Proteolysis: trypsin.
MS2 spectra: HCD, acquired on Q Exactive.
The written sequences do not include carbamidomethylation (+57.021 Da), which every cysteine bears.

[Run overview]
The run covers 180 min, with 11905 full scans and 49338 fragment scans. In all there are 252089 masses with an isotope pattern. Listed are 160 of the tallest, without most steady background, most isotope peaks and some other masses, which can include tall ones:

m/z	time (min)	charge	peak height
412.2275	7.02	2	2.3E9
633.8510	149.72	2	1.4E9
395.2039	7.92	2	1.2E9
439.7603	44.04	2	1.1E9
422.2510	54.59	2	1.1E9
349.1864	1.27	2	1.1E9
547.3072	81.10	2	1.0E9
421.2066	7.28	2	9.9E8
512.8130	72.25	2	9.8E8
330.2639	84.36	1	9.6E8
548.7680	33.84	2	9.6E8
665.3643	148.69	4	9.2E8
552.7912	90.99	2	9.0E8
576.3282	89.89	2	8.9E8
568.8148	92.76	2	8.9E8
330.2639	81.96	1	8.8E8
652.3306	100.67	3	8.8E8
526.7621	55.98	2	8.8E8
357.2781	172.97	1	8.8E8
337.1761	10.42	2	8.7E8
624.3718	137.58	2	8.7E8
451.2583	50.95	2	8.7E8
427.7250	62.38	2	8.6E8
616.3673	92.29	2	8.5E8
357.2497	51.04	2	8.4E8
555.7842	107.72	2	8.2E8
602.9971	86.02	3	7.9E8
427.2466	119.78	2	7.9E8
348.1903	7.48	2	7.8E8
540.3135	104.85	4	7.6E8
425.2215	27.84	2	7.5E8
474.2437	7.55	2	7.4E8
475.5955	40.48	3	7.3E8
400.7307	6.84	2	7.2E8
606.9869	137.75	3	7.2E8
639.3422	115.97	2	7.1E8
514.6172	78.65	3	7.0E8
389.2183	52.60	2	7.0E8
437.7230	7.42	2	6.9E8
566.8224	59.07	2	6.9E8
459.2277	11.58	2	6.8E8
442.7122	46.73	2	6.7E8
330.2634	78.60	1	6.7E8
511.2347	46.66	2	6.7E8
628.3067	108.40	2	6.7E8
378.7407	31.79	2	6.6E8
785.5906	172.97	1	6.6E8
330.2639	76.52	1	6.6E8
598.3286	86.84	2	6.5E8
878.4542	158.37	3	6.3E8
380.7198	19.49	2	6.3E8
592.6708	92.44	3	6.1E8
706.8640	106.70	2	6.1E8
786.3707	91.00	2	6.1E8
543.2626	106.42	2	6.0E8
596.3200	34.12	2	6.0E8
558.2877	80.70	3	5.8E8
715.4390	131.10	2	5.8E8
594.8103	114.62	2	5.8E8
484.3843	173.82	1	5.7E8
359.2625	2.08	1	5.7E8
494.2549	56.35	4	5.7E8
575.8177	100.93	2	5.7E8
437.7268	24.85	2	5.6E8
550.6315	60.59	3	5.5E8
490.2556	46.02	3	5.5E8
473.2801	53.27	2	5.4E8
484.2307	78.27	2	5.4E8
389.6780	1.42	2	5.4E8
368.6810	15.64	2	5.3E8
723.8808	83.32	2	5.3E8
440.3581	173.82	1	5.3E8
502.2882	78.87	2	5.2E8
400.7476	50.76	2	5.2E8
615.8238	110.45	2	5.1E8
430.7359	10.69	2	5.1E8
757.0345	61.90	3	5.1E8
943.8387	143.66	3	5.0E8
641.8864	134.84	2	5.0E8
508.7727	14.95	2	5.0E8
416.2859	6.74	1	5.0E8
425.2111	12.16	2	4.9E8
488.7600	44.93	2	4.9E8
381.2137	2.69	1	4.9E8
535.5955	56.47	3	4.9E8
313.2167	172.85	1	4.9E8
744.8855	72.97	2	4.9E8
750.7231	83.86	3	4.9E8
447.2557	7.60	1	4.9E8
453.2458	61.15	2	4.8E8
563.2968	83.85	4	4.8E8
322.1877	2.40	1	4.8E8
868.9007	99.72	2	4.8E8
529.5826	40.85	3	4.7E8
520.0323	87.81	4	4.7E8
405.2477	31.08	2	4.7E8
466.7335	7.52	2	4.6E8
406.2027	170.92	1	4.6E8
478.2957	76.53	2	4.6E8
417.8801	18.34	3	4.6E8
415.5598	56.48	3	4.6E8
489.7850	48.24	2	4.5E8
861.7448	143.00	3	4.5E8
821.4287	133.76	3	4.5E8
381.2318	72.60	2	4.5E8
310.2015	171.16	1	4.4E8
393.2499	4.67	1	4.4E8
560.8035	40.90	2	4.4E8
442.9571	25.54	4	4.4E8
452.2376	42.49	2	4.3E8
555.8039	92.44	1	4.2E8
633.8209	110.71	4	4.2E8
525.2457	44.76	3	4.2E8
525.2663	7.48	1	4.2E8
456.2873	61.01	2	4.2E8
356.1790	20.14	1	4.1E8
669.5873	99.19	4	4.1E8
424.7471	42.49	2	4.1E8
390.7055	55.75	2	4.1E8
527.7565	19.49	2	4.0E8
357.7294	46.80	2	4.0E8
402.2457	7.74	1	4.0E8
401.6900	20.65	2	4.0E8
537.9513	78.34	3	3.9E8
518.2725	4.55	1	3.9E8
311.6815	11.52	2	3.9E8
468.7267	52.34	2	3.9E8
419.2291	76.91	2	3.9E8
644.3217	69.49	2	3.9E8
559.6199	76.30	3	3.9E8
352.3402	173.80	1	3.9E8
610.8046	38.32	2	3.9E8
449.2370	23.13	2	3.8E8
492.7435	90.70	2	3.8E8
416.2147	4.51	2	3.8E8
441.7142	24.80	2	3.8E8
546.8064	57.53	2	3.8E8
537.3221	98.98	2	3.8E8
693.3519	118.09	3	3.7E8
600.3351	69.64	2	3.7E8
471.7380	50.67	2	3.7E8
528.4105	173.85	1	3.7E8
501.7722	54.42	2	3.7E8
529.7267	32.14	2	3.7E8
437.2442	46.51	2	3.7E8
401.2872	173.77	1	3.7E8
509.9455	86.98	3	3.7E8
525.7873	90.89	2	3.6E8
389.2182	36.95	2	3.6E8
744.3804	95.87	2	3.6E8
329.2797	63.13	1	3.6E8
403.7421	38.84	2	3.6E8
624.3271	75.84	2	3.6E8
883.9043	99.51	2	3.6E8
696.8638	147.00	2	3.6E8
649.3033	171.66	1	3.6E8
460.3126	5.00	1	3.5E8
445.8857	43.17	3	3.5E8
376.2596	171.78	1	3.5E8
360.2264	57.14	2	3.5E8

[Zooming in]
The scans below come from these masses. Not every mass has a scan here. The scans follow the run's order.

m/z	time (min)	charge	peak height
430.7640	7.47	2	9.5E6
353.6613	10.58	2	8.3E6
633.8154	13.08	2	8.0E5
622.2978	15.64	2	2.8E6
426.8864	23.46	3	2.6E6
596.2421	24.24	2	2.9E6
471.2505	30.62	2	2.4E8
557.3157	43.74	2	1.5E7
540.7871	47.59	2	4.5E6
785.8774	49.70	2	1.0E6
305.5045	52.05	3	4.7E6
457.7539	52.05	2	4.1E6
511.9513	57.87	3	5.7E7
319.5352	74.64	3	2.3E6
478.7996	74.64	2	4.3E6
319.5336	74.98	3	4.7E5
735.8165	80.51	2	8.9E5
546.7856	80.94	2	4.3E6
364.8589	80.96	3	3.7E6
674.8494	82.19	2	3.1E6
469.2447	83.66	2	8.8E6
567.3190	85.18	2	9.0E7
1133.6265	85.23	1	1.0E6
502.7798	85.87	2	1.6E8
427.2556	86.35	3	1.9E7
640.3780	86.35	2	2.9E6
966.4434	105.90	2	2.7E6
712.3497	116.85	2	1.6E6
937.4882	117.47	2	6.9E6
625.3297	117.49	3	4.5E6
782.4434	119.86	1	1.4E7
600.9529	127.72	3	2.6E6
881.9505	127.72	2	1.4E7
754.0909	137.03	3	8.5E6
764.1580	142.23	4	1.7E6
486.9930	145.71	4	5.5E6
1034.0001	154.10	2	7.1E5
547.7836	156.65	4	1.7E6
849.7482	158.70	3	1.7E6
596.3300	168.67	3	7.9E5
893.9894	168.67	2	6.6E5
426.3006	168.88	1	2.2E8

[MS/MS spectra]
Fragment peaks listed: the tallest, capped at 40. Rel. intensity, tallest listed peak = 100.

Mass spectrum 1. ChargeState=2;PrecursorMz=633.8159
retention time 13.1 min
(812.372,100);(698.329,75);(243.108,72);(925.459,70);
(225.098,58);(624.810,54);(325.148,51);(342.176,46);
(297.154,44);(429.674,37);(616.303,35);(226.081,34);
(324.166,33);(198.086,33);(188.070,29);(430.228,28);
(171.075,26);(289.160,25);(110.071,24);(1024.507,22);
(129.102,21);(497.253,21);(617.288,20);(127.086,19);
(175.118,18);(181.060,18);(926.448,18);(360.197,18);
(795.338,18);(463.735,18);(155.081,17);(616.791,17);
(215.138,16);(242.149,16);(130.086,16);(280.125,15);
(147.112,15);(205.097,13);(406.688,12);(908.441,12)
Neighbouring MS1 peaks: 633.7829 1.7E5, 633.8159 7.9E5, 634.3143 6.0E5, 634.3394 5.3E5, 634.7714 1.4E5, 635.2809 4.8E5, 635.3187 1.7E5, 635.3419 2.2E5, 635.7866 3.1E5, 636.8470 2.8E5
Peak identities: y1 at 175.118 | y3 at 289.160 | y4 at 360.197 | y5 at 497.253 | y8 at 698.329 | y9 at 812.372 | y9^2+ at 406.688 | y10 at 925.459 | b2 at 243.108 | b3 at 342.176 | y9-17 at 795.338 | b2-18 at 225.098 | b2-17 at 226.081 | b3-18 at 324.166 | b3-17 at 325.148 | prec-18^2+ at 624.810 | imm H at 110.071
Assignment: QNVLNGGSHAGGR
How sure: confident

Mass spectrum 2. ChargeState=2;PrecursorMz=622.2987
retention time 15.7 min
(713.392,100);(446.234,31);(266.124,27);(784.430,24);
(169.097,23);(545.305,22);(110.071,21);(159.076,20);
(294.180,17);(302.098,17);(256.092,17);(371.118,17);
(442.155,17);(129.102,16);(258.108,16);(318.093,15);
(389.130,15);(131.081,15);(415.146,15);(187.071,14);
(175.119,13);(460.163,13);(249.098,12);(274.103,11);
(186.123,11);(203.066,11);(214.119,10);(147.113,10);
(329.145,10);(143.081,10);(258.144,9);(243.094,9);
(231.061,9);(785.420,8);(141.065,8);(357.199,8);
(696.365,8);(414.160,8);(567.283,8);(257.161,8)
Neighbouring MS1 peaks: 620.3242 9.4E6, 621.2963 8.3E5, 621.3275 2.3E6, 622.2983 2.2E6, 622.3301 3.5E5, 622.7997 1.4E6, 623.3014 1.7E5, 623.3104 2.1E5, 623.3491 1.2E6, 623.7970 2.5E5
Peak identities: y1 at 147.113 | y4 at 446.234 | y5 at 545.305 | y7 at 713.392 | y7^2+ at 357.199 | y8 at 784.430 | b2 at 159.076 | b3 at 274.103 | b4 at 389.130 | b5 at 460.163 | y1-18 at 129.102 | y2-18 at 257.161 | y2-17 at 258.144 | y7-17 at 696.365 | b2-18 at 141.065 | b3-18 at 256.092 | b4-18 at 371.118 | b5-18 at 442.155 | a2 at 131.081 | internal AA at 143.081 | internal AP at 169.097 | internal DA at 187.071 | internal SD at 203.066 | internal DD at 231.061 | internal DAA at 258.108 | internal DDA at 302.098 | internal SDD at 318.093 | internal PAVGNQ at 567.283
Assignment: ASDDAAPAVGNQK
How sure: confident

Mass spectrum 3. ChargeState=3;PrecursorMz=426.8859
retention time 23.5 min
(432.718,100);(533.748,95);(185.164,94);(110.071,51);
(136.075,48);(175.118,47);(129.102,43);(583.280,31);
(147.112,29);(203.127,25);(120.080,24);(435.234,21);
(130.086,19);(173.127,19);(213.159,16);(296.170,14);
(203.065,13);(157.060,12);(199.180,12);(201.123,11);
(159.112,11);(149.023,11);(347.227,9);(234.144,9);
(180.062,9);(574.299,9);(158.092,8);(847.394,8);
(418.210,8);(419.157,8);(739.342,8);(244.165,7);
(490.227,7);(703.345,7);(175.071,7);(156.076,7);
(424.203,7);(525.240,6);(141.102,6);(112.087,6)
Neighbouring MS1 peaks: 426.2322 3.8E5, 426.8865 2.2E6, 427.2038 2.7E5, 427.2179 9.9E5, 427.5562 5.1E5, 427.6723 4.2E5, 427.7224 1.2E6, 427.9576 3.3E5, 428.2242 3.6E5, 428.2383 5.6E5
Peak identities: none made
Assignment: not identified

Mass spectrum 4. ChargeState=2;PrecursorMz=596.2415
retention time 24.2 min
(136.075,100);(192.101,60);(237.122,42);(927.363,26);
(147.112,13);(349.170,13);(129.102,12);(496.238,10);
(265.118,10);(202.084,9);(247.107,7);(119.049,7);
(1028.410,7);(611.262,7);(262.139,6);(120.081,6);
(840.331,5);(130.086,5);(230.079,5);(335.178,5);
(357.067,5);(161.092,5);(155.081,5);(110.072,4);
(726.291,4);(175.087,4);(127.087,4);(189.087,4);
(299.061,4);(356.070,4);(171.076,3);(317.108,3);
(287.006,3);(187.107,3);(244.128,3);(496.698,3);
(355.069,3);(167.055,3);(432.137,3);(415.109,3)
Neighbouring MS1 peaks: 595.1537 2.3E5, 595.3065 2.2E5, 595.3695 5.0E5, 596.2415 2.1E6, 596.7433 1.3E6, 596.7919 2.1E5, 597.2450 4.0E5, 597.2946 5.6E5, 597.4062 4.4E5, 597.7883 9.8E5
Peak identities: y1 at 147.112 | y2 at 262.139 | y3 at 349.170 | y4 at 496.238 | y5 at 611.262 | y6 at 726.291 | y7 at 840.331 | y8 at 927.363 | y9 at 1028.410 | b2 at 265.118 | y1-18 at 129.102 | y1-17 at 130.086 | y2-18 at 244.128 | b2-18 at 247.107 | a2 at 237.122 | internal TS-28 at 161.092 | internal TS-18 at 171.076 | internal TS at 189.087 | internal SND at 317.108 | internal SNDD at 432.137 | imm F at 120.081 | imm Y at 136.075
Assignment: YTSNDDFSDK
How sure: confident

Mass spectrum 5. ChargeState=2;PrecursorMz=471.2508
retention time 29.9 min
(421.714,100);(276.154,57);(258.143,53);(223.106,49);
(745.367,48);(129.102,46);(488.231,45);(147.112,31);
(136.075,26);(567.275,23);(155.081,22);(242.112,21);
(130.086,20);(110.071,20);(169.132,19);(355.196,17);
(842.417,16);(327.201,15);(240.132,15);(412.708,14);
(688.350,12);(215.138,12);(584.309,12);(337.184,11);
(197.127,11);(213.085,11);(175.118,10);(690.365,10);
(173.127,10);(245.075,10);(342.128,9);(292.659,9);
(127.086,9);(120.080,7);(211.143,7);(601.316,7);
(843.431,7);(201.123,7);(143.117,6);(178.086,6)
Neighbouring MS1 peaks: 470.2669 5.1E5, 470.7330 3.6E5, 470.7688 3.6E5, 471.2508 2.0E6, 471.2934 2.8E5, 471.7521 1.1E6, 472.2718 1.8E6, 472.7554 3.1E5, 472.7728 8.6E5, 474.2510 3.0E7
Peak identities: y1 at 147.112 | y2 at 276.154 | y4 at 488.231 | y5 at 601.316 | y6 at 688.350 | y7 at 745.367 | y8 at 842.417 | y8^2+ at 421.714 | b2 at 197.127 | y1-18 at 129.102 | y1-17 at 130.086 | y2-18 at 258.143 | y8-18^2+ at 412.708 | a2 at 169.132 | internal PG-28 at 127.086 | internal PG at 155.081 | internal SL-28 at 173.127 | internal SL at 201.123 | internal LP at 211.143 | internal PD at 213.085 | internal PGS at 242.112 | internal DE at 245.075 | internal PDE at 342.128 | internal PGSL at 355.196 | internal PGSLPD at 567.275
Assignment: VPGSLPDEK
How sure: confident

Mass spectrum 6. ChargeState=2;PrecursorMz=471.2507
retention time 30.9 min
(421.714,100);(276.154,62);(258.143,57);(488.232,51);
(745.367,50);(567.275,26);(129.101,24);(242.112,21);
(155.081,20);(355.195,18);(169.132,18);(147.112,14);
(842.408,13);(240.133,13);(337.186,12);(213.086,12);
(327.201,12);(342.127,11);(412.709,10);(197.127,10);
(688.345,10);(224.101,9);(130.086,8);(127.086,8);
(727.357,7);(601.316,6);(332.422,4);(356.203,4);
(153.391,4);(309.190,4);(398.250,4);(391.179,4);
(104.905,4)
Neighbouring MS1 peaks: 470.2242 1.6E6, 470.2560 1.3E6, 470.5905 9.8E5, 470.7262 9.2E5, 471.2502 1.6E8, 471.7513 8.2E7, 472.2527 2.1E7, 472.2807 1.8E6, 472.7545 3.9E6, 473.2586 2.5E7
The same precursor as scan 5. Recurring here: that scan's b2, y1, y2, y4, y5, y6, y7 and y8^2+.
Peak identities: y1 at 147.112 | y2 at 276.154 | y3 at 391.179 | y4 at 488.232 | y5 at 601.316 | y6 at 688.345 | y7 at 745.367 | y8^2+ at 421.714 | b2 at 197.127 | y1-18 at 129.101 | y1-17 at 130.086 | y2-18 at 258.143 | y7-18 at 727.357 | y8-18^2+ at 412.709 | a2 at 169.132 | internal PG-28 at 127.086 | internal PG at 155.081 | internal PD at 213.086 | internal PGS-18 at 224.101 | internal PGS at 242.112 | internal PDE at 342.127 | internal PGSL at 355.195 | internal PGSLPD at 567.275
Assignment: VPGSLPDEK
How sure: confident

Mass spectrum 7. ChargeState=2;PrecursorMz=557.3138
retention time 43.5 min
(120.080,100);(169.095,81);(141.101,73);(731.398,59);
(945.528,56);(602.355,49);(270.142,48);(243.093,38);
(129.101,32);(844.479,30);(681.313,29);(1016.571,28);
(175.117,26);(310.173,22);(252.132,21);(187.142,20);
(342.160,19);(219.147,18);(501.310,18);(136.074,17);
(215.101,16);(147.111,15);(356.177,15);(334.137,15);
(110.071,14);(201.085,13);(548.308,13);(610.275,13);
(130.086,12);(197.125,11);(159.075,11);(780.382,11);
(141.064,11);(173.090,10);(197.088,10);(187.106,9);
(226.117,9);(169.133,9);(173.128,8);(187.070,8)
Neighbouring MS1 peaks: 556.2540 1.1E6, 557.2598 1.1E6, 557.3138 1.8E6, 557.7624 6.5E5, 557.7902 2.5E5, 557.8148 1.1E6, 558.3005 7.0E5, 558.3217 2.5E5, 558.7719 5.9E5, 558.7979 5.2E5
Peak identities: y1 at 175.117 | y5 at 501.310 | y6 at 602.355 | y7 at 731.398 | y8 at 844.479 | y9 at 945.528 | y10 at 1016.571 | b2 at 169.095 | b3 at 270.142 | b3-18 at 252.132 | a2 at 141.101 | prec-18^2+ at 548.308 | internal TG-18 at 141.064 | internal TG at 159.075 | internal AT at 173.090
Assignment: PATLETGAVVR
How sure: confident

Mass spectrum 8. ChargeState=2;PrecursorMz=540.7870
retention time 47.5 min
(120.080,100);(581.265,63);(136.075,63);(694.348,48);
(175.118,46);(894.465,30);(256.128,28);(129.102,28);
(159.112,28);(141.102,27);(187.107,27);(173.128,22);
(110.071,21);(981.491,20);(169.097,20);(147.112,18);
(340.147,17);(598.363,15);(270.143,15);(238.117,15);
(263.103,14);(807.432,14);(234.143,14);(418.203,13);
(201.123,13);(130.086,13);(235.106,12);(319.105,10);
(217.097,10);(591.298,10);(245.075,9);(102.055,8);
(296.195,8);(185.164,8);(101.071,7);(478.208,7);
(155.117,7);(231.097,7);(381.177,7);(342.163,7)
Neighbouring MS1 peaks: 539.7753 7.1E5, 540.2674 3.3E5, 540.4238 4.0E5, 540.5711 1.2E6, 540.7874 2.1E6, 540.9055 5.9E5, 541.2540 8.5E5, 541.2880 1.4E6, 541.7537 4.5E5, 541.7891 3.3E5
Peak identities: y1 at 175.118 | y3 at 418.203 | y4 at 581.265 | y5 at 694.348 | y6 at 807.432 | y7 at 894.465 | y8 at 981.491 | b2 at 187.107 | b2-18 at 169.097 | b3-18 at 256.128 | a2 at 159.112 | internal SL-28 at 173.128 | internal SL at 201.123 | imm Q at 101.071 | imm Y at 136.075
Assignment: VSSLIYQDR
How sure: confident

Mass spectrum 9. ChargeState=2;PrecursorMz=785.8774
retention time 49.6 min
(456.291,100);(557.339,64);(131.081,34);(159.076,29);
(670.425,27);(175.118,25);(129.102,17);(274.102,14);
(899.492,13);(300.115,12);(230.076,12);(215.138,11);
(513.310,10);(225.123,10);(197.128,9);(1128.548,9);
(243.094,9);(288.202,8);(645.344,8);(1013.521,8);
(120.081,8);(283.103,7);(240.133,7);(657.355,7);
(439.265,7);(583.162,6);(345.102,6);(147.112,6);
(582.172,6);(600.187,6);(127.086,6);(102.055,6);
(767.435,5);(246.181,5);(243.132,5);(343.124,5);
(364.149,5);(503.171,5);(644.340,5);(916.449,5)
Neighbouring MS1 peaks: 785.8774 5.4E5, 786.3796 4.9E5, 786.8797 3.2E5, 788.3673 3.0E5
Peak identities: none made
Assignment: not identified

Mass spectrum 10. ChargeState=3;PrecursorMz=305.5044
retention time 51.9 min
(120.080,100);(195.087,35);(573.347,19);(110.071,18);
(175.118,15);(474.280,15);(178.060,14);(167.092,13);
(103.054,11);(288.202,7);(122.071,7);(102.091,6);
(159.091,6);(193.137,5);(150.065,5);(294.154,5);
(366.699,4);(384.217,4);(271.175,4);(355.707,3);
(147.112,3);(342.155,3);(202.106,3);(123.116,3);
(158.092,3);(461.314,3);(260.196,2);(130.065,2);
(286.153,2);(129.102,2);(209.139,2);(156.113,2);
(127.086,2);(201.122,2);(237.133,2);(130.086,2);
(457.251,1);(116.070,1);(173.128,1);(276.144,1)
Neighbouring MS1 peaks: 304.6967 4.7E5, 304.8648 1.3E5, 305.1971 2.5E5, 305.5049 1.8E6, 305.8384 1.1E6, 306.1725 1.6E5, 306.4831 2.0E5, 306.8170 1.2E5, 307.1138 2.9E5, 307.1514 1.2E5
Peak identities: y1 at 175.118 | y2 at 288.202 | y3 at 474.280 | y4 at 573.347 | y5^2+ at 355.707 | y6^2+ at 384.217 | b3 at 342.155 | y1-17 at 158.092 | y2-17 at 271.175 | y3-17 at 457.251 | internal GH-28 at 167.092 | internal GH at 195.087 | internal HV-28 at 209.139 | internal HV at 237.133 | internal VW at 286.153 | internal GHV at 294.154 | imm H at 110.071 | imm F at 120.080 | imm W at 159.091
Assignment: FGHVWLR
How sure: confident

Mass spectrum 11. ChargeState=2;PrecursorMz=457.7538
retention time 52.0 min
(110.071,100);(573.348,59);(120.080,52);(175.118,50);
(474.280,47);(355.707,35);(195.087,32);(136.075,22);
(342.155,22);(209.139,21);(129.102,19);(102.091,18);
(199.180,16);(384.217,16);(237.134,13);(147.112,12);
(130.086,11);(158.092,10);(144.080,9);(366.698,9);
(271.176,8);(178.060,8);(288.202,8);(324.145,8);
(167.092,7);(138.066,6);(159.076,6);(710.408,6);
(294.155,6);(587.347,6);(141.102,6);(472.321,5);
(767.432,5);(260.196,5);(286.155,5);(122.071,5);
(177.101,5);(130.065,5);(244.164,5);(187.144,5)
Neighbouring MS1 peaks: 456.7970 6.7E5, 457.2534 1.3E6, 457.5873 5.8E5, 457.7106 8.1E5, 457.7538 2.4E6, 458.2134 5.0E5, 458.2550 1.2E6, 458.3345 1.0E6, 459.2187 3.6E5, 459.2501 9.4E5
The same neutral mass as scan 10, at another charge and at about the same time. The peaks in common include that scan's b3, y1, y2, y3, y4, y5^2+ and y6^2+.
Peak identities: y1 at 175.118 | y2 at 288.202 | y3 at 474.280 | y4 at 573.348 | y5 at 710.408 | y5^2+ at 355.707 | y6 at 767.432 | y6^2+ at 384.217 | b3 at 342.155 | y1-17 at 158.092 | y2-17 at 271.176 | b3-18 at 324.145 | a2 at 177.101 | internal GH-28 at 167.092 | internal GH at 195.087 | internal HV-28 at 209.139 | internal HV at 237.134 | internal VW at 286.155 | internal GHV at 294.155 | imm H at 110.071 | imm F at 120.080
Assignment: FGHVWLR
How sure: confident

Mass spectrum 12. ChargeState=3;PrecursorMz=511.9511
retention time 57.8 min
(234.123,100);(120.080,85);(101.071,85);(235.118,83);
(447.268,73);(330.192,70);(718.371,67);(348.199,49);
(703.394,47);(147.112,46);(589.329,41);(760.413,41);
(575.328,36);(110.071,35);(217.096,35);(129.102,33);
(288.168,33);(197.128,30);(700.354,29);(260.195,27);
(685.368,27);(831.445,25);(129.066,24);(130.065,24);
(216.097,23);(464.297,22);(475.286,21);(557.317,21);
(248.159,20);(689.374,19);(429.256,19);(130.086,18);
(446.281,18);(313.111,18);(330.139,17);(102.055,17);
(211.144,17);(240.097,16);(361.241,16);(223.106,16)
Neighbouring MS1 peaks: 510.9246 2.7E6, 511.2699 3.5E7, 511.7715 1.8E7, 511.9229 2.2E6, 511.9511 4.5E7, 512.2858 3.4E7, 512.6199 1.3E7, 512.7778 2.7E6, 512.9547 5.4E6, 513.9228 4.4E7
Peak identities: y1 at 147.112 | y2 at 260.195 | y4 at 475.286 | y5 at 589.329 | y6 at 718.371 | y7 at 831.445 | b2 at 235.118 | b3 at 348.199 | b4 at 447.268 | b5 at 575.328 | b5^2+ at 288.168 | b6 at 703.394 | y1-18 at 129.102 | y1-17 at 130.086 | y6-18 at 700.354 | b3-18 at 330.192 | b4-18 at 429.256 | b5-18 at 557.317 | b6-18 at 685.368 | internal PL at 211.144 | internal SQ at 216.097 | internal NSQ at 330.139 | imm Q at 101.071 | imm E at 102.055 | imm H at 110.071
Assignment: HPLVQQIENSQLK
How sure: confident

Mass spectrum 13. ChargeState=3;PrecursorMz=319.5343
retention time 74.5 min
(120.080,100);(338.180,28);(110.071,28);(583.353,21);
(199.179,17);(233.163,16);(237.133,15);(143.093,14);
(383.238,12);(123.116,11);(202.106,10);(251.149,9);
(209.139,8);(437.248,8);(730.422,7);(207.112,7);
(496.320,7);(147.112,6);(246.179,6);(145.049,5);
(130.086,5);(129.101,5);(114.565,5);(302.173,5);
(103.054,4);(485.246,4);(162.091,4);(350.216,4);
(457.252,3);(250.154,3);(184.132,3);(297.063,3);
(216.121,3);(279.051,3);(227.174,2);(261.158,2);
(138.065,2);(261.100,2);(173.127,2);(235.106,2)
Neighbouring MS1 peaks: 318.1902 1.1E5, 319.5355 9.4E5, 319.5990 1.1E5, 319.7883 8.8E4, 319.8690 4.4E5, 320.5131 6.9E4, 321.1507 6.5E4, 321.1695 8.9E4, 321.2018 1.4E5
Peak identities: y1 at 147.112 | y2 at 246.179 | y3 at 383.238 | y4 at 496.320 | y5 at 583.353 | y6 at 730.422 | b2 at 227.174 | y1-18 at 129.101 | y1-17 at 130.086 | a2 at 199.179 | internal FS-28 at 207.112 | internal HV-28 at 209.139 | internal LF-28 at 233.163 | internal FS at 235.106 | internal HV at 237.133 | internal LH at 251.149 | internal LF at 261.158 | internal SLH at 338.180 | internal LHV at 350.216 | internal SLHV at 437.248 | internal FSLH at 485.246 | imm H at 110.071 | imm F at 120.080
Assignment: ILFSLHVK
How sure: confident

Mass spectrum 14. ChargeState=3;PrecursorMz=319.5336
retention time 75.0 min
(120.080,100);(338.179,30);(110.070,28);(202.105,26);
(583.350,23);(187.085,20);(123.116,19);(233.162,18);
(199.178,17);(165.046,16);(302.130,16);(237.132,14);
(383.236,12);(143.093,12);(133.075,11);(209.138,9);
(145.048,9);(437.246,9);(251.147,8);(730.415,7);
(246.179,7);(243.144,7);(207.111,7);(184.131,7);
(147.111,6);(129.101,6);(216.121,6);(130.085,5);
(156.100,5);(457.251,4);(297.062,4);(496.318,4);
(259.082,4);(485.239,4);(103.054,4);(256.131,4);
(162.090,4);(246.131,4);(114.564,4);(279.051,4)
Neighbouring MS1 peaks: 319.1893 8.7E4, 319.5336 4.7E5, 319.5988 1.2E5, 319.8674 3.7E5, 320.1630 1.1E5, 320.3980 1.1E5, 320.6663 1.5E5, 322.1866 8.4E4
Same precursor as scan 13. Recurring here: that scan's y1, y2, y3, y4, y5 and y6.
Peak identities: y1 at 147.111 | y2 at 246.179 | y3 at 383.236 | y4 at 496.318 | y5 at 583.350 | y6 at 730.415 | y1-18 at 129.101 | y1-17 at 130.085 | a2 at 199.178 | internal HV-28 at 209.138 | internal HV at 237.132 | internal LH at 251.147 | internal SLH at 338.179 | internal SLHV at 437.246 | imm H at 110.070 | imm F at 120.080
Assignment: ILFSLHVK
How sure: confident

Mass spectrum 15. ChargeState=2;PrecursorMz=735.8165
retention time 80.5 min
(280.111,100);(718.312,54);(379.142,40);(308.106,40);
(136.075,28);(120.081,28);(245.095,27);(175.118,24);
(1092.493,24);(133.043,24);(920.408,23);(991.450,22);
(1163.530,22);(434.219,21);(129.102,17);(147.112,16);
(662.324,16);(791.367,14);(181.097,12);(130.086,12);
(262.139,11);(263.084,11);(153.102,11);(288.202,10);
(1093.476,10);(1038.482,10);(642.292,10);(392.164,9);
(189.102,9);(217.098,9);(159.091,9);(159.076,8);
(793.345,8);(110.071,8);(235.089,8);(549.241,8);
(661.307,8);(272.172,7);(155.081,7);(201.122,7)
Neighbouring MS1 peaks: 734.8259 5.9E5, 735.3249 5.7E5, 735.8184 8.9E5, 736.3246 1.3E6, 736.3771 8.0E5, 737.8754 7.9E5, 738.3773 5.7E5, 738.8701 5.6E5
Peak identities: y1 at 175.118 | y3 at 434.219 | y4 at 549.241 | y5 at 662.324 | y6 at 791.367 | y7 at 920.408 | y8 at 991.450 | y9 at 1092.493 | y10 at 1163.530 | b2 at 308.106 | b3 at 379.142 | a1 at 133.043 | a2 at 280.111 | imm F at 120.081
Assignment: CFATAEELDQMR
How sure: confident

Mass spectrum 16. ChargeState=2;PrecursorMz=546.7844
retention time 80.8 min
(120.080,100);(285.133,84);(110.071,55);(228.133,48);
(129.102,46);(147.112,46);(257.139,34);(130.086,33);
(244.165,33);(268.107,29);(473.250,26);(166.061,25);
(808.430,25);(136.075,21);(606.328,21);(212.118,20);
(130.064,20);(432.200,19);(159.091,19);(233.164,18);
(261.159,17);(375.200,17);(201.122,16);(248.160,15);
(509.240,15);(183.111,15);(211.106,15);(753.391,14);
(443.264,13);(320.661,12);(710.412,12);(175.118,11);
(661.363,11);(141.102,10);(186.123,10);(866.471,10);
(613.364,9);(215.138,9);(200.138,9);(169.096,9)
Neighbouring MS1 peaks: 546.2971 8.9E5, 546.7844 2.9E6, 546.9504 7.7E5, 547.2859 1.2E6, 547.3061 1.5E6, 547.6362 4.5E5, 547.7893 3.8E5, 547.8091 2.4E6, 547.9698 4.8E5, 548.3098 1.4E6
Peak identities: y1 at 147.112 | y2 at 248.160 | y5 at 661.363 | y6 at 808.430 | y7^2+ at 473.250 | b2 at 285.133 | b3 at 432.200 | y1-18 at 129.102 | y1-17 at 130.086 | a2 at 257.139 | internal IN-28 at 200.138 | internal IN at 228.133 | internal FI-28 at 233.164 | internal FI at 261.159 | internal FIN at 375.200 | imm H at 110.071 | imm F at 120.080 | imm W at 159.091
Assignment: FHFINWTK
How sure: fairly confident

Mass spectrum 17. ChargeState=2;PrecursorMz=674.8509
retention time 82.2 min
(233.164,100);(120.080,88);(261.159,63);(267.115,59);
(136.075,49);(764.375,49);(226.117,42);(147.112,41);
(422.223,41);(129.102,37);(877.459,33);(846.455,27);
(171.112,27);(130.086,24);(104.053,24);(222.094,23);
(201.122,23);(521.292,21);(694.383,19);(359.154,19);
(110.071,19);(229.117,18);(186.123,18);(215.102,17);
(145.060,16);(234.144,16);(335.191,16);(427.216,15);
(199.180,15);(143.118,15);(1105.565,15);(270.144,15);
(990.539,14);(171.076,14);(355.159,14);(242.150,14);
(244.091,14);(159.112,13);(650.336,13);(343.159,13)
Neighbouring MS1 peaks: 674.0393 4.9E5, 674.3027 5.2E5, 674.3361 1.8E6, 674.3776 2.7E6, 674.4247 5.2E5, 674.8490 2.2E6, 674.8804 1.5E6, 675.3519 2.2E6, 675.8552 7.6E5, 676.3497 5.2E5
Peak identities: y1 at 147.112 | y2 at 234.144 | y3 at 335.191 | y4 at 422.223 | y5 at 521.292 | y6 at 650.336 | y7 at 764.375 | y8 at 877.459 | y9 at 990.539 | y10 at 1105.565 | b2 at 145.060 | b4 at 359.154 | y1-18 at 129.102 | y1-17 at 130.086 | b3-18 at 226.117 | internal NEV at 343.159
Assignment: GSVDLLNEVSTSK
How sure: confident

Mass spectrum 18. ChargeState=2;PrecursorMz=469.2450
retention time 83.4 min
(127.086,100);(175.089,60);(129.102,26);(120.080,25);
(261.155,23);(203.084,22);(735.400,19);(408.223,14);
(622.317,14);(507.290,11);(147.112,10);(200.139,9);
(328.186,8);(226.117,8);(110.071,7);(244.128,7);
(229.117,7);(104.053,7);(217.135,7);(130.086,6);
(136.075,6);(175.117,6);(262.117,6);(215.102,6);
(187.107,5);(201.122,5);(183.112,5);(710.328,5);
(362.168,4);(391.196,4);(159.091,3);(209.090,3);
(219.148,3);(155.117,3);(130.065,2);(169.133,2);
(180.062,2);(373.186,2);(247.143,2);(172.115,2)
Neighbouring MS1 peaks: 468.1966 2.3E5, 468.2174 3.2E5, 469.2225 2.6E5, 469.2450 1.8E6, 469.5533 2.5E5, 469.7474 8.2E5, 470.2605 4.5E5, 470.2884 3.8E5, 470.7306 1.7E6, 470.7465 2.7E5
Peak identities: y1 at 147.112 | y2 at 261.155 | y3 at 408.223 | y4 at 507.290 | y5 at 622.317 | y6 at 735.400 | b2 at 203.084 | y1-18 at 129.102 | y1-17 at 130.086 | y2-17 at 244.128 | y3-17 at 391.196 | a2 at 175.089 | internal DV-28 at 187.107 | internal LD-28 at 201.122 | internal DV at 215.102 | internal VF-28 at 219.148 | internal LD at 229.117 | internal VF at 247.143 | internal FN at 262.117 | internal LDV at 328.186 | internal DVF at 362.168 | imm M at 104.053 | imm F at 120.080
Assignment: AMLDVFNK
How sure: confident

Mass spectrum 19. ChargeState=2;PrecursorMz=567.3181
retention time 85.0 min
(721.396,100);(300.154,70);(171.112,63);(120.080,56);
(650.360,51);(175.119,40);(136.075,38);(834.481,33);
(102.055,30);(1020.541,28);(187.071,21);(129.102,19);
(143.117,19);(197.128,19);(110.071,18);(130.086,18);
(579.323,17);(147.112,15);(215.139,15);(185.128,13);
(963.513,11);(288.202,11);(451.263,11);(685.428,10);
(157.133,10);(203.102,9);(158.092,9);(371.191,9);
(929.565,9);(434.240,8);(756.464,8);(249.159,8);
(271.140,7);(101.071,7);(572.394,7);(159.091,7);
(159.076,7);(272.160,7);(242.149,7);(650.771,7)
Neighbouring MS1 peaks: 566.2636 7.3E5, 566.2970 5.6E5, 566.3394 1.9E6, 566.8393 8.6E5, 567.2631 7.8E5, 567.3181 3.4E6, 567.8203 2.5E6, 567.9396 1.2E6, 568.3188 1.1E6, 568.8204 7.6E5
Peak identities: y1 at 175.119 | y2 at 288.202 | y3 at 451.263 | y4 at 579.323 | y5 at 650.360 | y6 at 721.396 | y7 at 834.481 | y8 at 963.513 | y9 at 1020.541 | b2 at 171.112 | b3 at 300.154 | y1-17 at 158.092 | y3-17 at 434.240 | a2 at 143.117 | a3 at 272.160 | internal IA-28 at 157.133 | internal GE-28 at 159.076 | internal IA at 185.128 | internal GE at 187.071 | internal AAQ at 271.140 | internal GEIA at 371.191 | imm Q at 101.071 | imm E at 102.055 | imm Y at 136.075
Assignment: LGEIAAQYLR
How sure: confident

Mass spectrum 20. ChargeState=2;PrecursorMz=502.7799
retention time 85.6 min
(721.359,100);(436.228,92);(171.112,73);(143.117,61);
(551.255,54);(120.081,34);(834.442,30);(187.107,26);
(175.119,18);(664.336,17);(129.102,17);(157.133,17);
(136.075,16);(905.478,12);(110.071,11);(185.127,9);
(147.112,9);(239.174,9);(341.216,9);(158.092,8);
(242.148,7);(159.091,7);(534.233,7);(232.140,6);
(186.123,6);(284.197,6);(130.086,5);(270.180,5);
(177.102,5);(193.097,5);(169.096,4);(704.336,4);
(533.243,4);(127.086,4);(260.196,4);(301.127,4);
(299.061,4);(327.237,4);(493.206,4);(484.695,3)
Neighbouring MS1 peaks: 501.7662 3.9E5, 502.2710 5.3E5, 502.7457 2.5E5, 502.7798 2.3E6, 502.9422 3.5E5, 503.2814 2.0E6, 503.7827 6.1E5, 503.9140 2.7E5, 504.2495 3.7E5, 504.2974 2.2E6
Peak identities: y1 at 175.119 | y2 at 232.140 | y4 at 436.228 | y7 at 721.359 | y8 at 834.442 | b1 at 171.112 | b2 at 284.197 | y1-17 at 158.092 | y7-17 at 704.336 | a1 at 143.117 | imm F at 120.081
Assignment: [Acetyl]-KILDGGFGR
How sure: doubtful
Close rivals: [Acetyl]-KILGDGFGR (doubtful)

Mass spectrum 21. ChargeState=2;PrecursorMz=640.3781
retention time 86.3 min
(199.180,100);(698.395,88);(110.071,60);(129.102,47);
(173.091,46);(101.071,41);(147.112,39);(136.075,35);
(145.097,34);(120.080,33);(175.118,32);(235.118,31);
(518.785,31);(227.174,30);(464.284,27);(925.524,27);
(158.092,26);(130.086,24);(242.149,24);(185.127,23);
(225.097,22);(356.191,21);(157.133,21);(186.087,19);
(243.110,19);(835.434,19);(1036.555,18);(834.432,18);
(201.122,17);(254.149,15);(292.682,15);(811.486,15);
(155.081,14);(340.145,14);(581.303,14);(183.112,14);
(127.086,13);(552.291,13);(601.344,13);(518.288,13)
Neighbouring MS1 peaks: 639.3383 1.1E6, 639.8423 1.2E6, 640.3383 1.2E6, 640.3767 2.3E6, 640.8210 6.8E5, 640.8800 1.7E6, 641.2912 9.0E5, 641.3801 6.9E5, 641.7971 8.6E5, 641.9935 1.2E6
Peak identities: y1 at 147.112 | y4 at 464.284 | y5 at 601.344 | y6 at 698.395 | y7 at 811.486 | y8 at 925.524 | b2 at 227.174 | y1-18 at 129.102 | y1-17 at 130.086 | y9-17 at 1036.555 | y9-17^2+ at 518.785 | a2 at 199.180 | internal PH at 235.118 | internal LQ at 242.149 | internal QN at 243.110 | internal LQN at 356.191 | internal PHFGI at 552.291 | imm Q at 101.071 | imm H at 110.071 | imm F at 120.080
Assignment: ILQNLPHFGIK
How sure: confident

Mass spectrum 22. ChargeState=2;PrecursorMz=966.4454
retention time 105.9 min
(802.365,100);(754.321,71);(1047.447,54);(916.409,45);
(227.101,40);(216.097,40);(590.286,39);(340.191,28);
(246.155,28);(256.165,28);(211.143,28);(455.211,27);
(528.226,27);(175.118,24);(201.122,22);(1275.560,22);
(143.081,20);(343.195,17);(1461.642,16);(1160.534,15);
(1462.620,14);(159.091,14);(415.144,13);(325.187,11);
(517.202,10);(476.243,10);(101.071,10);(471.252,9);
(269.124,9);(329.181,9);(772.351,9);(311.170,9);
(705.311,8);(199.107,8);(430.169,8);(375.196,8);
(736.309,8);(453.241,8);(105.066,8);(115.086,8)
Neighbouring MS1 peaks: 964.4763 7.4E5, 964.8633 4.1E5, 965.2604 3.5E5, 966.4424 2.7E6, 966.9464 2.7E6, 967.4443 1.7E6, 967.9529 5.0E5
Peak identities: y1 at 175.118 | y2 at 246.155 | y3 at 375.196 | y4 at 476.243 | y5 at 590.286 | y6 at 705.311 | y7 at 802.365 | y8 at 916.409 | y9 at 1047.447 | y10 at 1160.534 | y11 at 1275.560 | y12 at 1461.642 | b2 at 143.081 | b3 at 256.165 | b4 at 343.195 | b5 at 471.252 | b7 at 772.351 | b4-18 at 325.187 | b5-18 at 453.241 | a2 at 115.086 | internal LS at 201.122 | internal SQ at 216.097 | internal LSQ-18 at 311.170 | internal LSQ at 329.181 | internal QWD at 430.169 | internal SQWD at 517.202 | imm Q at 101.071 | imm W at 159.091
Assignment: AALSQWDIMNPDNTEAR
How sure: confident

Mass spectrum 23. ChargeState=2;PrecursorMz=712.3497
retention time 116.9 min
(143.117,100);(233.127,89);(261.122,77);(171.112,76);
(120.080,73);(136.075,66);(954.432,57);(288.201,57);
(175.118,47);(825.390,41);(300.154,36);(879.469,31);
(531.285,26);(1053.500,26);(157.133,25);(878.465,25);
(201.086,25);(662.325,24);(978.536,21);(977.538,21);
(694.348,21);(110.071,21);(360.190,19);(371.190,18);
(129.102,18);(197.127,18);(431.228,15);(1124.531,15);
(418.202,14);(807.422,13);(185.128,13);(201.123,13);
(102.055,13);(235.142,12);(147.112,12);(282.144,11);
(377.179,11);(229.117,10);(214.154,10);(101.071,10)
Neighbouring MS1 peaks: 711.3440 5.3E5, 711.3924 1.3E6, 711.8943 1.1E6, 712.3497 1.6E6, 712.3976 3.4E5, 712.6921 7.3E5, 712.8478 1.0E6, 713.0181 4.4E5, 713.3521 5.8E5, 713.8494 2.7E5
Peak identities: y1 at 175.118 | y3 at 418.202 | y4 at 531.285 | y5 at 662.325 | y6 at 825.390 | y7 at 954.432 | y8 at 1053.500 | y9 at 1124.531 | b2 at 171.112 | b3 at 300.154 | b4 at 371.190 | b3-18 at 282.144 | a2 at 143.117 | internal EA at 201.086 | internal VE-28 at 201.123 | internal VE at 229.117 | imm E at 102.055 | imm Y at 136.075
Assignment: GIEAVEYMLNER
How sure: confident

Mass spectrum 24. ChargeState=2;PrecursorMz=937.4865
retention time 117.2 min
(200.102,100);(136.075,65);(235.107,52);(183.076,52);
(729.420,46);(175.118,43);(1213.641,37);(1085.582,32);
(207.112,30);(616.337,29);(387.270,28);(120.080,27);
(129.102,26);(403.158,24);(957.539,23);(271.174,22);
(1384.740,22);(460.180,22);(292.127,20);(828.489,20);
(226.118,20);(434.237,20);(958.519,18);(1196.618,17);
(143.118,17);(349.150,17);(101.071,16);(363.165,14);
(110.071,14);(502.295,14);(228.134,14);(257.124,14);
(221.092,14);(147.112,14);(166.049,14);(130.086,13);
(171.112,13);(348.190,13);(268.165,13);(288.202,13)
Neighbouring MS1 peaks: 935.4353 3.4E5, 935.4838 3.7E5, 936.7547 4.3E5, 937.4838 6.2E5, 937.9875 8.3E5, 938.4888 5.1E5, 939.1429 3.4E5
Peak identities: y1 at 175.118 | y2 at 288.202 | y3 at 387.270 | y4 at 502.295 | y5 at 616.337 | y6 at 729.420 | y7 at 828.489 | y8 at 957.539 | y9 at 1085.582 | y10 at 1213.641 | b2 at 200.102 | b3 at 363.165 | y2-17 at 271.174 | y10-17 at 1196.618 | b2-17 at 183.076 | b4-17 at 403.158 | internal GI-28 at 143.118 | internal GI at 171.112 | internal YG at 221.092 | internal IN at 228.134 | internal QQ at 257.124 | internal QY at 292.127 | internal QYG at 349.150 | imm Q at 101.071 | imm Y at 136.075
Assignment: AQYGAGIQQEVINDVIR
How sure: confident

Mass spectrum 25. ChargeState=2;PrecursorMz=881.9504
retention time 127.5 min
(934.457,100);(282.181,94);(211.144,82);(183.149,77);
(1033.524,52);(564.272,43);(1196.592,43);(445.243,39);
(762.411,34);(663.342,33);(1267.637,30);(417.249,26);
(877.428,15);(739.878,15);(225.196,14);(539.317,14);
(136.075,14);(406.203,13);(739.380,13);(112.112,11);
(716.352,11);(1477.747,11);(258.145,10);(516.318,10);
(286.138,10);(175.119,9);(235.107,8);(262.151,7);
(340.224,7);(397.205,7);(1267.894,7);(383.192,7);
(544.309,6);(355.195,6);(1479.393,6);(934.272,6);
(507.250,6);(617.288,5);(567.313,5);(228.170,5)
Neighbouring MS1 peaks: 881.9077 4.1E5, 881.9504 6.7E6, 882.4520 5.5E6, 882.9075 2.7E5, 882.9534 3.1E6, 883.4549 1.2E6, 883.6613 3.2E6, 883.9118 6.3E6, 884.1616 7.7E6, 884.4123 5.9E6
Peak identities: y1 at 175.119 | y2 at 262.151 | y4 at 406.203 | y5 at 507.250 | y6 at 564.272 | y7 at 663.342 | y8 at 762.411 | y9 at 877.428 | y10 at 934.457 | y11 at 1033.524 | y12 at 1196.592 | y13 at 1267.637 | y15 at 1477.747 | y15^2+ at 739.380 | b3 at 286.138 | b4 at 383.192 | b6 at 567.313 | a3 at 258.145 | a4 at 355.195 | a6 at 539.317 | internal IP-28 at 183.149 | internal IP at 211.144 | internal AY at 235.107 | internal PLA at 282.181 | internal PLAY at 445.243 | internal PLAYV at 544.309 | imm Y at 136.075 | y15^2+ isotope at 739.878
Assignment: DGIPLAYVGDVVGTGSSR
How sure: confident

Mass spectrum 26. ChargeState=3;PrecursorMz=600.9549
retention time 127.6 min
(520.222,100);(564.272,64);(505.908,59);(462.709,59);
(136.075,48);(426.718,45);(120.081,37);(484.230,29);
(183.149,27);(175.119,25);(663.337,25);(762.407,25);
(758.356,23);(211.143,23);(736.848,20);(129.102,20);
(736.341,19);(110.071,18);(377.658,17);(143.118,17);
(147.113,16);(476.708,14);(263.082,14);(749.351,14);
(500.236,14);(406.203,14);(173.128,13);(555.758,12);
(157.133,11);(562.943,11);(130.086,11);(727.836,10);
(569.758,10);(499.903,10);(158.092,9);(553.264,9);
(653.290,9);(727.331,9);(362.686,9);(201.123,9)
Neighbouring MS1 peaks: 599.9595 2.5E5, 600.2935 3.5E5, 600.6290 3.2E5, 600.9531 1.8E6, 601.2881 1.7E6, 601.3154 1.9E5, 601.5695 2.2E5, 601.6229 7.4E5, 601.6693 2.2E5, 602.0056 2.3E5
Peak identities: y1 at 175.119 | y4 at 406.203 | y6 at 564.272 | y7 at 663.337 | y8 at 762.407 | y13^2+ at 653.290 | y15^2+ at 758.356 | y15^3+ at 505.908 | y1-17 at 158.092 | y15-18^2+ at 749.351 | imm Y at 136.075
Assignment: DGIPLAYVGDVVGTGSSR + a potassium ion in place of a proton (+37.956 Da) (site open)
How sure: tentative

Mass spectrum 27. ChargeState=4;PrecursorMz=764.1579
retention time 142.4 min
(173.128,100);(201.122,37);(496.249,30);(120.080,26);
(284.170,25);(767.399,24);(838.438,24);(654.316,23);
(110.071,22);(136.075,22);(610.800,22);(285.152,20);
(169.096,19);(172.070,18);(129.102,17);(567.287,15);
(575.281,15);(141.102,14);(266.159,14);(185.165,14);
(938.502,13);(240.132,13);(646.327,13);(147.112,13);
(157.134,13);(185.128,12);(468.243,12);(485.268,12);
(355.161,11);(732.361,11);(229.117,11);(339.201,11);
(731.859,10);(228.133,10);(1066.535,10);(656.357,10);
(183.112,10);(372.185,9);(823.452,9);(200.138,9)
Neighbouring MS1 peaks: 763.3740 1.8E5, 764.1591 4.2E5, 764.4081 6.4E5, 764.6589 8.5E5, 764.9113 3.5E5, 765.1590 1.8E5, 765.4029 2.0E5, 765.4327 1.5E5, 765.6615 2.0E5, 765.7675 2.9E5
Peak identities: y1 at 147.112 | y2 at 284.170 | y4 at 496.249 | y5 at 567.287 | y6 at 654.316 | y7 at 767.399 | y8 at 838.438 | b2 at 201.122 | b4 at 372.185 | b5 at 485.268 | y1-18 at 129.102 | y2-18 at 266.159 | b2-18 at 183.112 | b3-18 at 240.132 | b4-17 at 355.161 | b5-17 at 468.243 | a2 at 173.128 | internal AP-28 at 141.102 | internal AI-28 at 157.134 | internal AP at 169.096 | internal GN at 172.070 | internal AI at 185.128 | internal NL-28 at 200.138 | internal NL at 228.133 | internal VE at 229.117 | internal IGN at 285.152 | internal VAPA at 339.201 | imm H at 110.071
Assignment: SIGNLVAPAPNREQVEQAIEVALSAPDHK
How sure: fairly confident

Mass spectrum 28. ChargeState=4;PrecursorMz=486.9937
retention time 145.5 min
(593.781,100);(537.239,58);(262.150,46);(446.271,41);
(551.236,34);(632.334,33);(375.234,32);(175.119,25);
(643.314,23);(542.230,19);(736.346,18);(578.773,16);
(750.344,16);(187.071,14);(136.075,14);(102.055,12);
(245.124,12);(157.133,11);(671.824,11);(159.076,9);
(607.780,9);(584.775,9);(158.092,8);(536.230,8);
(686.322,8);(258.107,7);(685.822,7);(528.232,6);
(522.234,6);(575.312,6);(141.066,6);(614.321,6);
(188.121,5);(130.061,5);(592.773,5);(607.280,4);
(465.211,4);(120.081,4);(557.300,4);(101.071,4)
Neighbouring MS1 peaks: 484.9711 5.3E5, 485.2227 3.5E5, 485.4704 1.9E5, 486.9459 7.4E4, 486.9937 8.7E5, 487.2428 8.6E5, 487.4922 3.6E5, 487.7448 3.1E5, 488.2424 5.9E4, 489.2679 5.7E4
Peak identities: y1 at 175.119 | y2 at 262.150 | y3 at 375.234 | y3^2+ at 188.121 | y4 at 446.271 | y5 at 575.312 | y10^2+ at 578.773 | y11^2+ at 607.280 | b13^2+ at 685.822 | b14^2+ at 750.344 | y1-17 at 158.092 | y2-17 at 245.124 | y5-18 at 557.300 | imm E at 102.055 | imm F at 120.081 | b13^2+ isotope at 686.322
Assignment: GVKRFGSGFAPLDEALSR with a calcium ion in place of two protons (+37.947 Da); the site is not settled
How sure: tentative

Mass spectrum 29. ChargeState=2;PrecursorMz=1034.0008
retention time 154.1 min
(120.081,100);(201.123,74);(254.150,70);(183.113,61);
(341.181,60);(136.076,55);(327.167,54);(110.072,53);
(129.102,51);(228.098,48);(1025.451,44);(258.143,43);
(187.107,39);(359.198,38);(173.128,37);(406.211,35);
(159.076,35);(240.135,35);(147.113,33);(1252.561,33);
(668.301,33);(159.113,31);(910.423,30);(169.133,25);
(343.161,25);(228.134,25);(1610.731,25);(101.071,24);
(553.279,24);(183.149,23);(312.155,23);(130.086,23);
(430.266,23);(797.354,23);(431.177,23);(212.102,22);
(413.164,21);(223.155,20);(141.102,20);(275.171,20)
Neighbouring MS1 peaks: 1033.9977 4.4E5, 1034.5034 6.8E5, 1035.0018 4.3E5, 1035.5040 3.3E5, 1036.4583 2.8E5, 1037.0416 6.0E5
Peak identities: y1 at 147.113 | y2 at 275.171 | y3 at 406.211 | y4 at 553.279 | y5 at 668.301 | y6 at 797.354 | y7 at 910.423 | y8 at 1025.451 | b2 at 201.123 | b4 at 359.198 | y1-18 at 129.102 | y1-17 at 130.086 | y2-17 at 258.143 | b2-18 at 183.113 | b3-18 at 254.150 | b4-18 at 341.181 | a2 at 173.128 | internal SA at 159.076 | internal SV-28 at 159.113 | internal SV at 187.107 | internal IN at 228.134 | internal DIN at 343.161 | internal SVED at 431.177 | imm Q at 101.071 | imm F at 120.081
Assignment: LSASVEDINLDLEDFMQK
How sure: confident

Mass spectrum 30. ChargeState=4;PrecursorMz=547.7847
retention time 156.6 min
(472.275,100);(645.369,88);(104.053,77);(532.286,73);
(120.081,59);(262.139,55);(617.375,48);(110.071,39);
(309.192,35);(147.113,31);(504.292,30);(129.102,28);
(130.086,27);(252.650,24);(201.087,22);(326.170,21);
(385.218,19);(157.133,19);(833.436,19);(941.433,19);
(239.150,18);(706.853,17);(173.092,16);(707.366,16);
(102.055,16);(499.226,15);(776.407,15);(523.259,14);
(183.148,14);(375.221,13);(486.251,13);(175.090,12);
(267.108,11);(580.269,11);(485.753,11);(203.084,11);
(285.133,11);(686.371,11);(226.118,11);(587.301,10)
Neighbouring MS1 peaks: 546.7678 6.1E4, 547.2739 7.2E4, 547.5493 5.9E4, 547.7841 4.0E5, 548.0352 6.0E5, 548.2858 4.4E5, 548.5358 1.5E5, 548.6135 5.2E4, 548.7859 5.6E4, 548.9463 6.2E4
Peak identities: y1 at 147.113 | y2 at 262.139 | y3 at 375.221 | y4 at 472.275 | y5 at 587.301 | y6 at 686.371 | y7 at 833.436 | y8^2+ at 485.753 | y12^2+ at 706.853 | b3 at 385.218 | b4 at 532.286 | b5 at 645.369 | b6 at 776.407 | y1-18 at 129.102 | y1-17 at 130.086 | b2-17 at 239.150 | b2-17^2+ at 120.081 | a4 at 504.292 | a5 at 617.375 | internal AE-28 at 173.092 | internal MA-28 at 175.090 | internal AE at 201.087 | internal MA at 203.084 | internal EH at 267.108 | internal HF at 285.133 | internal DPL at 326.170 | internal HFVD at 499.226 | imm E at 102.055 | imm M at 104.053 | imm H at 110.071 | y8^2+ isotope at 486.251
Assignment: VREFLMAEIEHFVDPLDK
How sure: confident

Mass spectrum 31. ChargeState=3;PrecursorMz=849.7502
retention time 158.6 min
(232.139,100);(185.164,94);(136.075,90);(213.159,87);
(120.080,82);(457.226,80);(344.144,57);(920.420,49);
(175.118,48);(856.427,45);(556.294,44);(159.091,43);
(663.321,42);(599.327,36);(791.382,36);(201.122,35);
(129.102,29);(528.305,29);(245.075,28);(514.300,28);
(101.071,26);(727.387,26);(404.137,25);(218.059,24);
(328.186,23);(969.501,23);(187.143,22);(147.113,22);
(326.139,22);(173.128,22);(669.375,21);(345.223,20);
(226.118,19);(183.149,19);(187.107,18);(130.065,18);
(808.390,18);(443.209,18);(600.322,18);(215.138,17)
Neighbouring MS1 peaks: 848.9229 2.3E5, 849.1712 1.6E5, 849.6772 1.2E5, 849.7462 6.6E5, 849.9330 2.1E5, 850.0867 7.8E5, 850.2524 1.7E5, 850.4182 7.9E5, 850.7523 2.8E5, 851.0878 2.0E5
Peak identities: y1 at 175.118 | y2 at 232.139 | y3 at 345.223 | y6 at 663.321 | y7 at 791.382 | y8 at 920.420 | b2 at 213.159 | b4 at 457.226 | b5 at 556.294 | b6 at 669.375 | y6-64 at 599.327 | y8-64 at 856.427 | y9-64 at 969.501 | a2 at 185.164 | internal TL-28 at 187.143 | internal TL at 215.138 | internal GC at 218.059 | internal ED at 245.075 | internal DVI at 328.186 | internal VED at 344.144 | internal WGC at 404.137 | internal VEDV at 443.209 | imm Q at 101.071 | imm W at 159.091
Assignment: LVEDVIWGCVNQTLEQGM[Oxidation]NIGR
How sure: fairly confident

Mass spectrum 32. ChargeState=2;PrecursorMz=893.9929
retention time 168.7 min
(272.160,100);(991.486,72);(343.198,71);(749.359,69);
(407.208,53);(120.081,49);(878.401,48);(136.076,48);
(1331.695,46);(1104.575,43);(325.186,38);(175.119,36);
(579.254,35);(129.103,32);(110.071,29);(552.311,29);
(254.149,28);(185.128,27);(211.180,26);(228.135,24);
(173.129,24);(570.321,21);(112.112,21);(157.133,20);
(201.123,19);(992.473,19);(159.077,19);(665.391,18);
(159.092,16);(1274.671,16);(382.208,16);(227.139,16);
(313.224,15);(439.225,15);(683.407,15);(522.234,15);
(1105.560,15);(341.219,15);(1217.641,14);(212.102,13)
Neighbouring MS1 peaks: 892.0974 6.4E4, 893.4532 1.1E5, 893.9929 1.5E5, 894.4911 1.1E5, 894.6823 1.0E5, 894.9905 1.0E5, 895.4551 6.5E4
Peak identities: y1 at 175.119 | y3 at 407.208 | y4 at 522.234 | y5 at 579.254 | y7 at 749.359 | y8 at 878.401 | y9 at 991.486 | y10 at 1104.575 | y11 at 1217.641 | y12 at 1274.671 | y13 at 1331.695 | b2 at 159.077 | b3 at 272.160 | b4 at 343.198 | b7 at 570.321 | b8 at 683.407 | b3-18 at 254.149 | b4-18 at 325.186 | b7-18 at 552.311 | b8-18 at 665.391 | internal AI-28 at 157.133 | internal AI at 185.128 | internal LGG at 228.135 | internal LGGL at 341.219
Assignment: SAIALGGLLLEGIGDTMR
How sure: confident

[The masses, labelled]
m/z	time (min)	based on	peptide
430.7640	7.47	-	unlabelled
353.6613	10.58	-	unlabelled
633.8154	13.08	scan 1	QNVLNGGSHAGGR
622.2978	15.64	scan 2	ASDDAAPAVGNQK
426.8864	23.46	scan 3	unlabelled
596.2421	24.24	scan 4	YTSNDDFSDK
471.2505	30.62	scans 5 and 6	VPGSLPDEK
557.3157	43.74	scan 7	PATLETGAVVR
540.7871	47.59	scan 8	VSSLIYQDR
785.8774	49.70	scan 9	unlabelled
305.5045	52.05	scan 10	FGHVWLR
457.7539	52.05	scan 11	FGHVWLR
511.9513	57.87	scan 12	HPLVQQIENSQLK
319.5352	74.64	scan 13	ILFSLHVK
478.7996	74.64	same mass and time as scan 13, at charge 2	ILFSLHVK
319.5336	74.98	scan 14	ILFSLHVK
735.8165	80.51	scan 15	CFATAEELDQMR
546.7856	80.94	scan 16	FHFINWTK
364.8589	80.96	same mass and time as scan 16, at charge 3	FHFINWTK
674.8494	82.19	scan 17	GSVDLLNEVSTSK
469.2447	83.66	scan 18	AMLDVFNK
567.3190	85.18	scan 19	LGEIAAQYLR
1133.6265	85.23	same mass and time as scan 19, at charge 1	LGEIAAQYLR
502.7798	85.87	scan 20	[Acetyl]-KILDGGFGR (only a guess)
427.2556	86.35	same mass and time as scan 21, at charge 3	ILQNLPHFGIK
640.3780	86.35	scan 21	ILQNLPHFGIK
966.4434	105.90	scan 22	AALSQWDIMNPDNTEAR
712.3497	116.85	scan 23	GIEAVEYMLNER
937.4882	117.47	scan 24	AQYGAGIQQEVINDVIR
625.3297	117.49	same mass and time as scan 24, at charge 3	AQYGAGIQQEVINDVIR
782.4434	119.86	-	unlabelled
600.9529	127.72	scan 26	DGIPLAYVGDVVGTGSSR, carrying a potassium ion in place of a proton (+37.956 Da) at an undetermined site (only a guess)
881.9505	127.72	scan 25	DGIPLAYVGDVVGTGSSR
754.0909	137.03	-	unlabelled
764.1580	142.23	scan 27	SIGNLVAPAPNREQVEQAIEVALSAPDHK
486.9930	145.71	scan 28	GVKRFGSGFAPLDEALSR + a calcium ion in place of two protons (+37.947 Da) (site open) (only a guess)
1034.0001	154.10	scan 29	LSASVEDINLDLEDFMQK
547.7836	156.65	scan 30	VREFLMAEIEHFVDPLDK
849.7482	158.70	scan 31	LVEDVIWGCVNQTLEQGM[Oxidation]NIGR
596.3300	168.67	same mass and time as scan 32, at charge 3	SAIALGGLLLEGIGDTMR
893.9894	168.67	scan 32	SAIALGGLLLEGIGDTMR
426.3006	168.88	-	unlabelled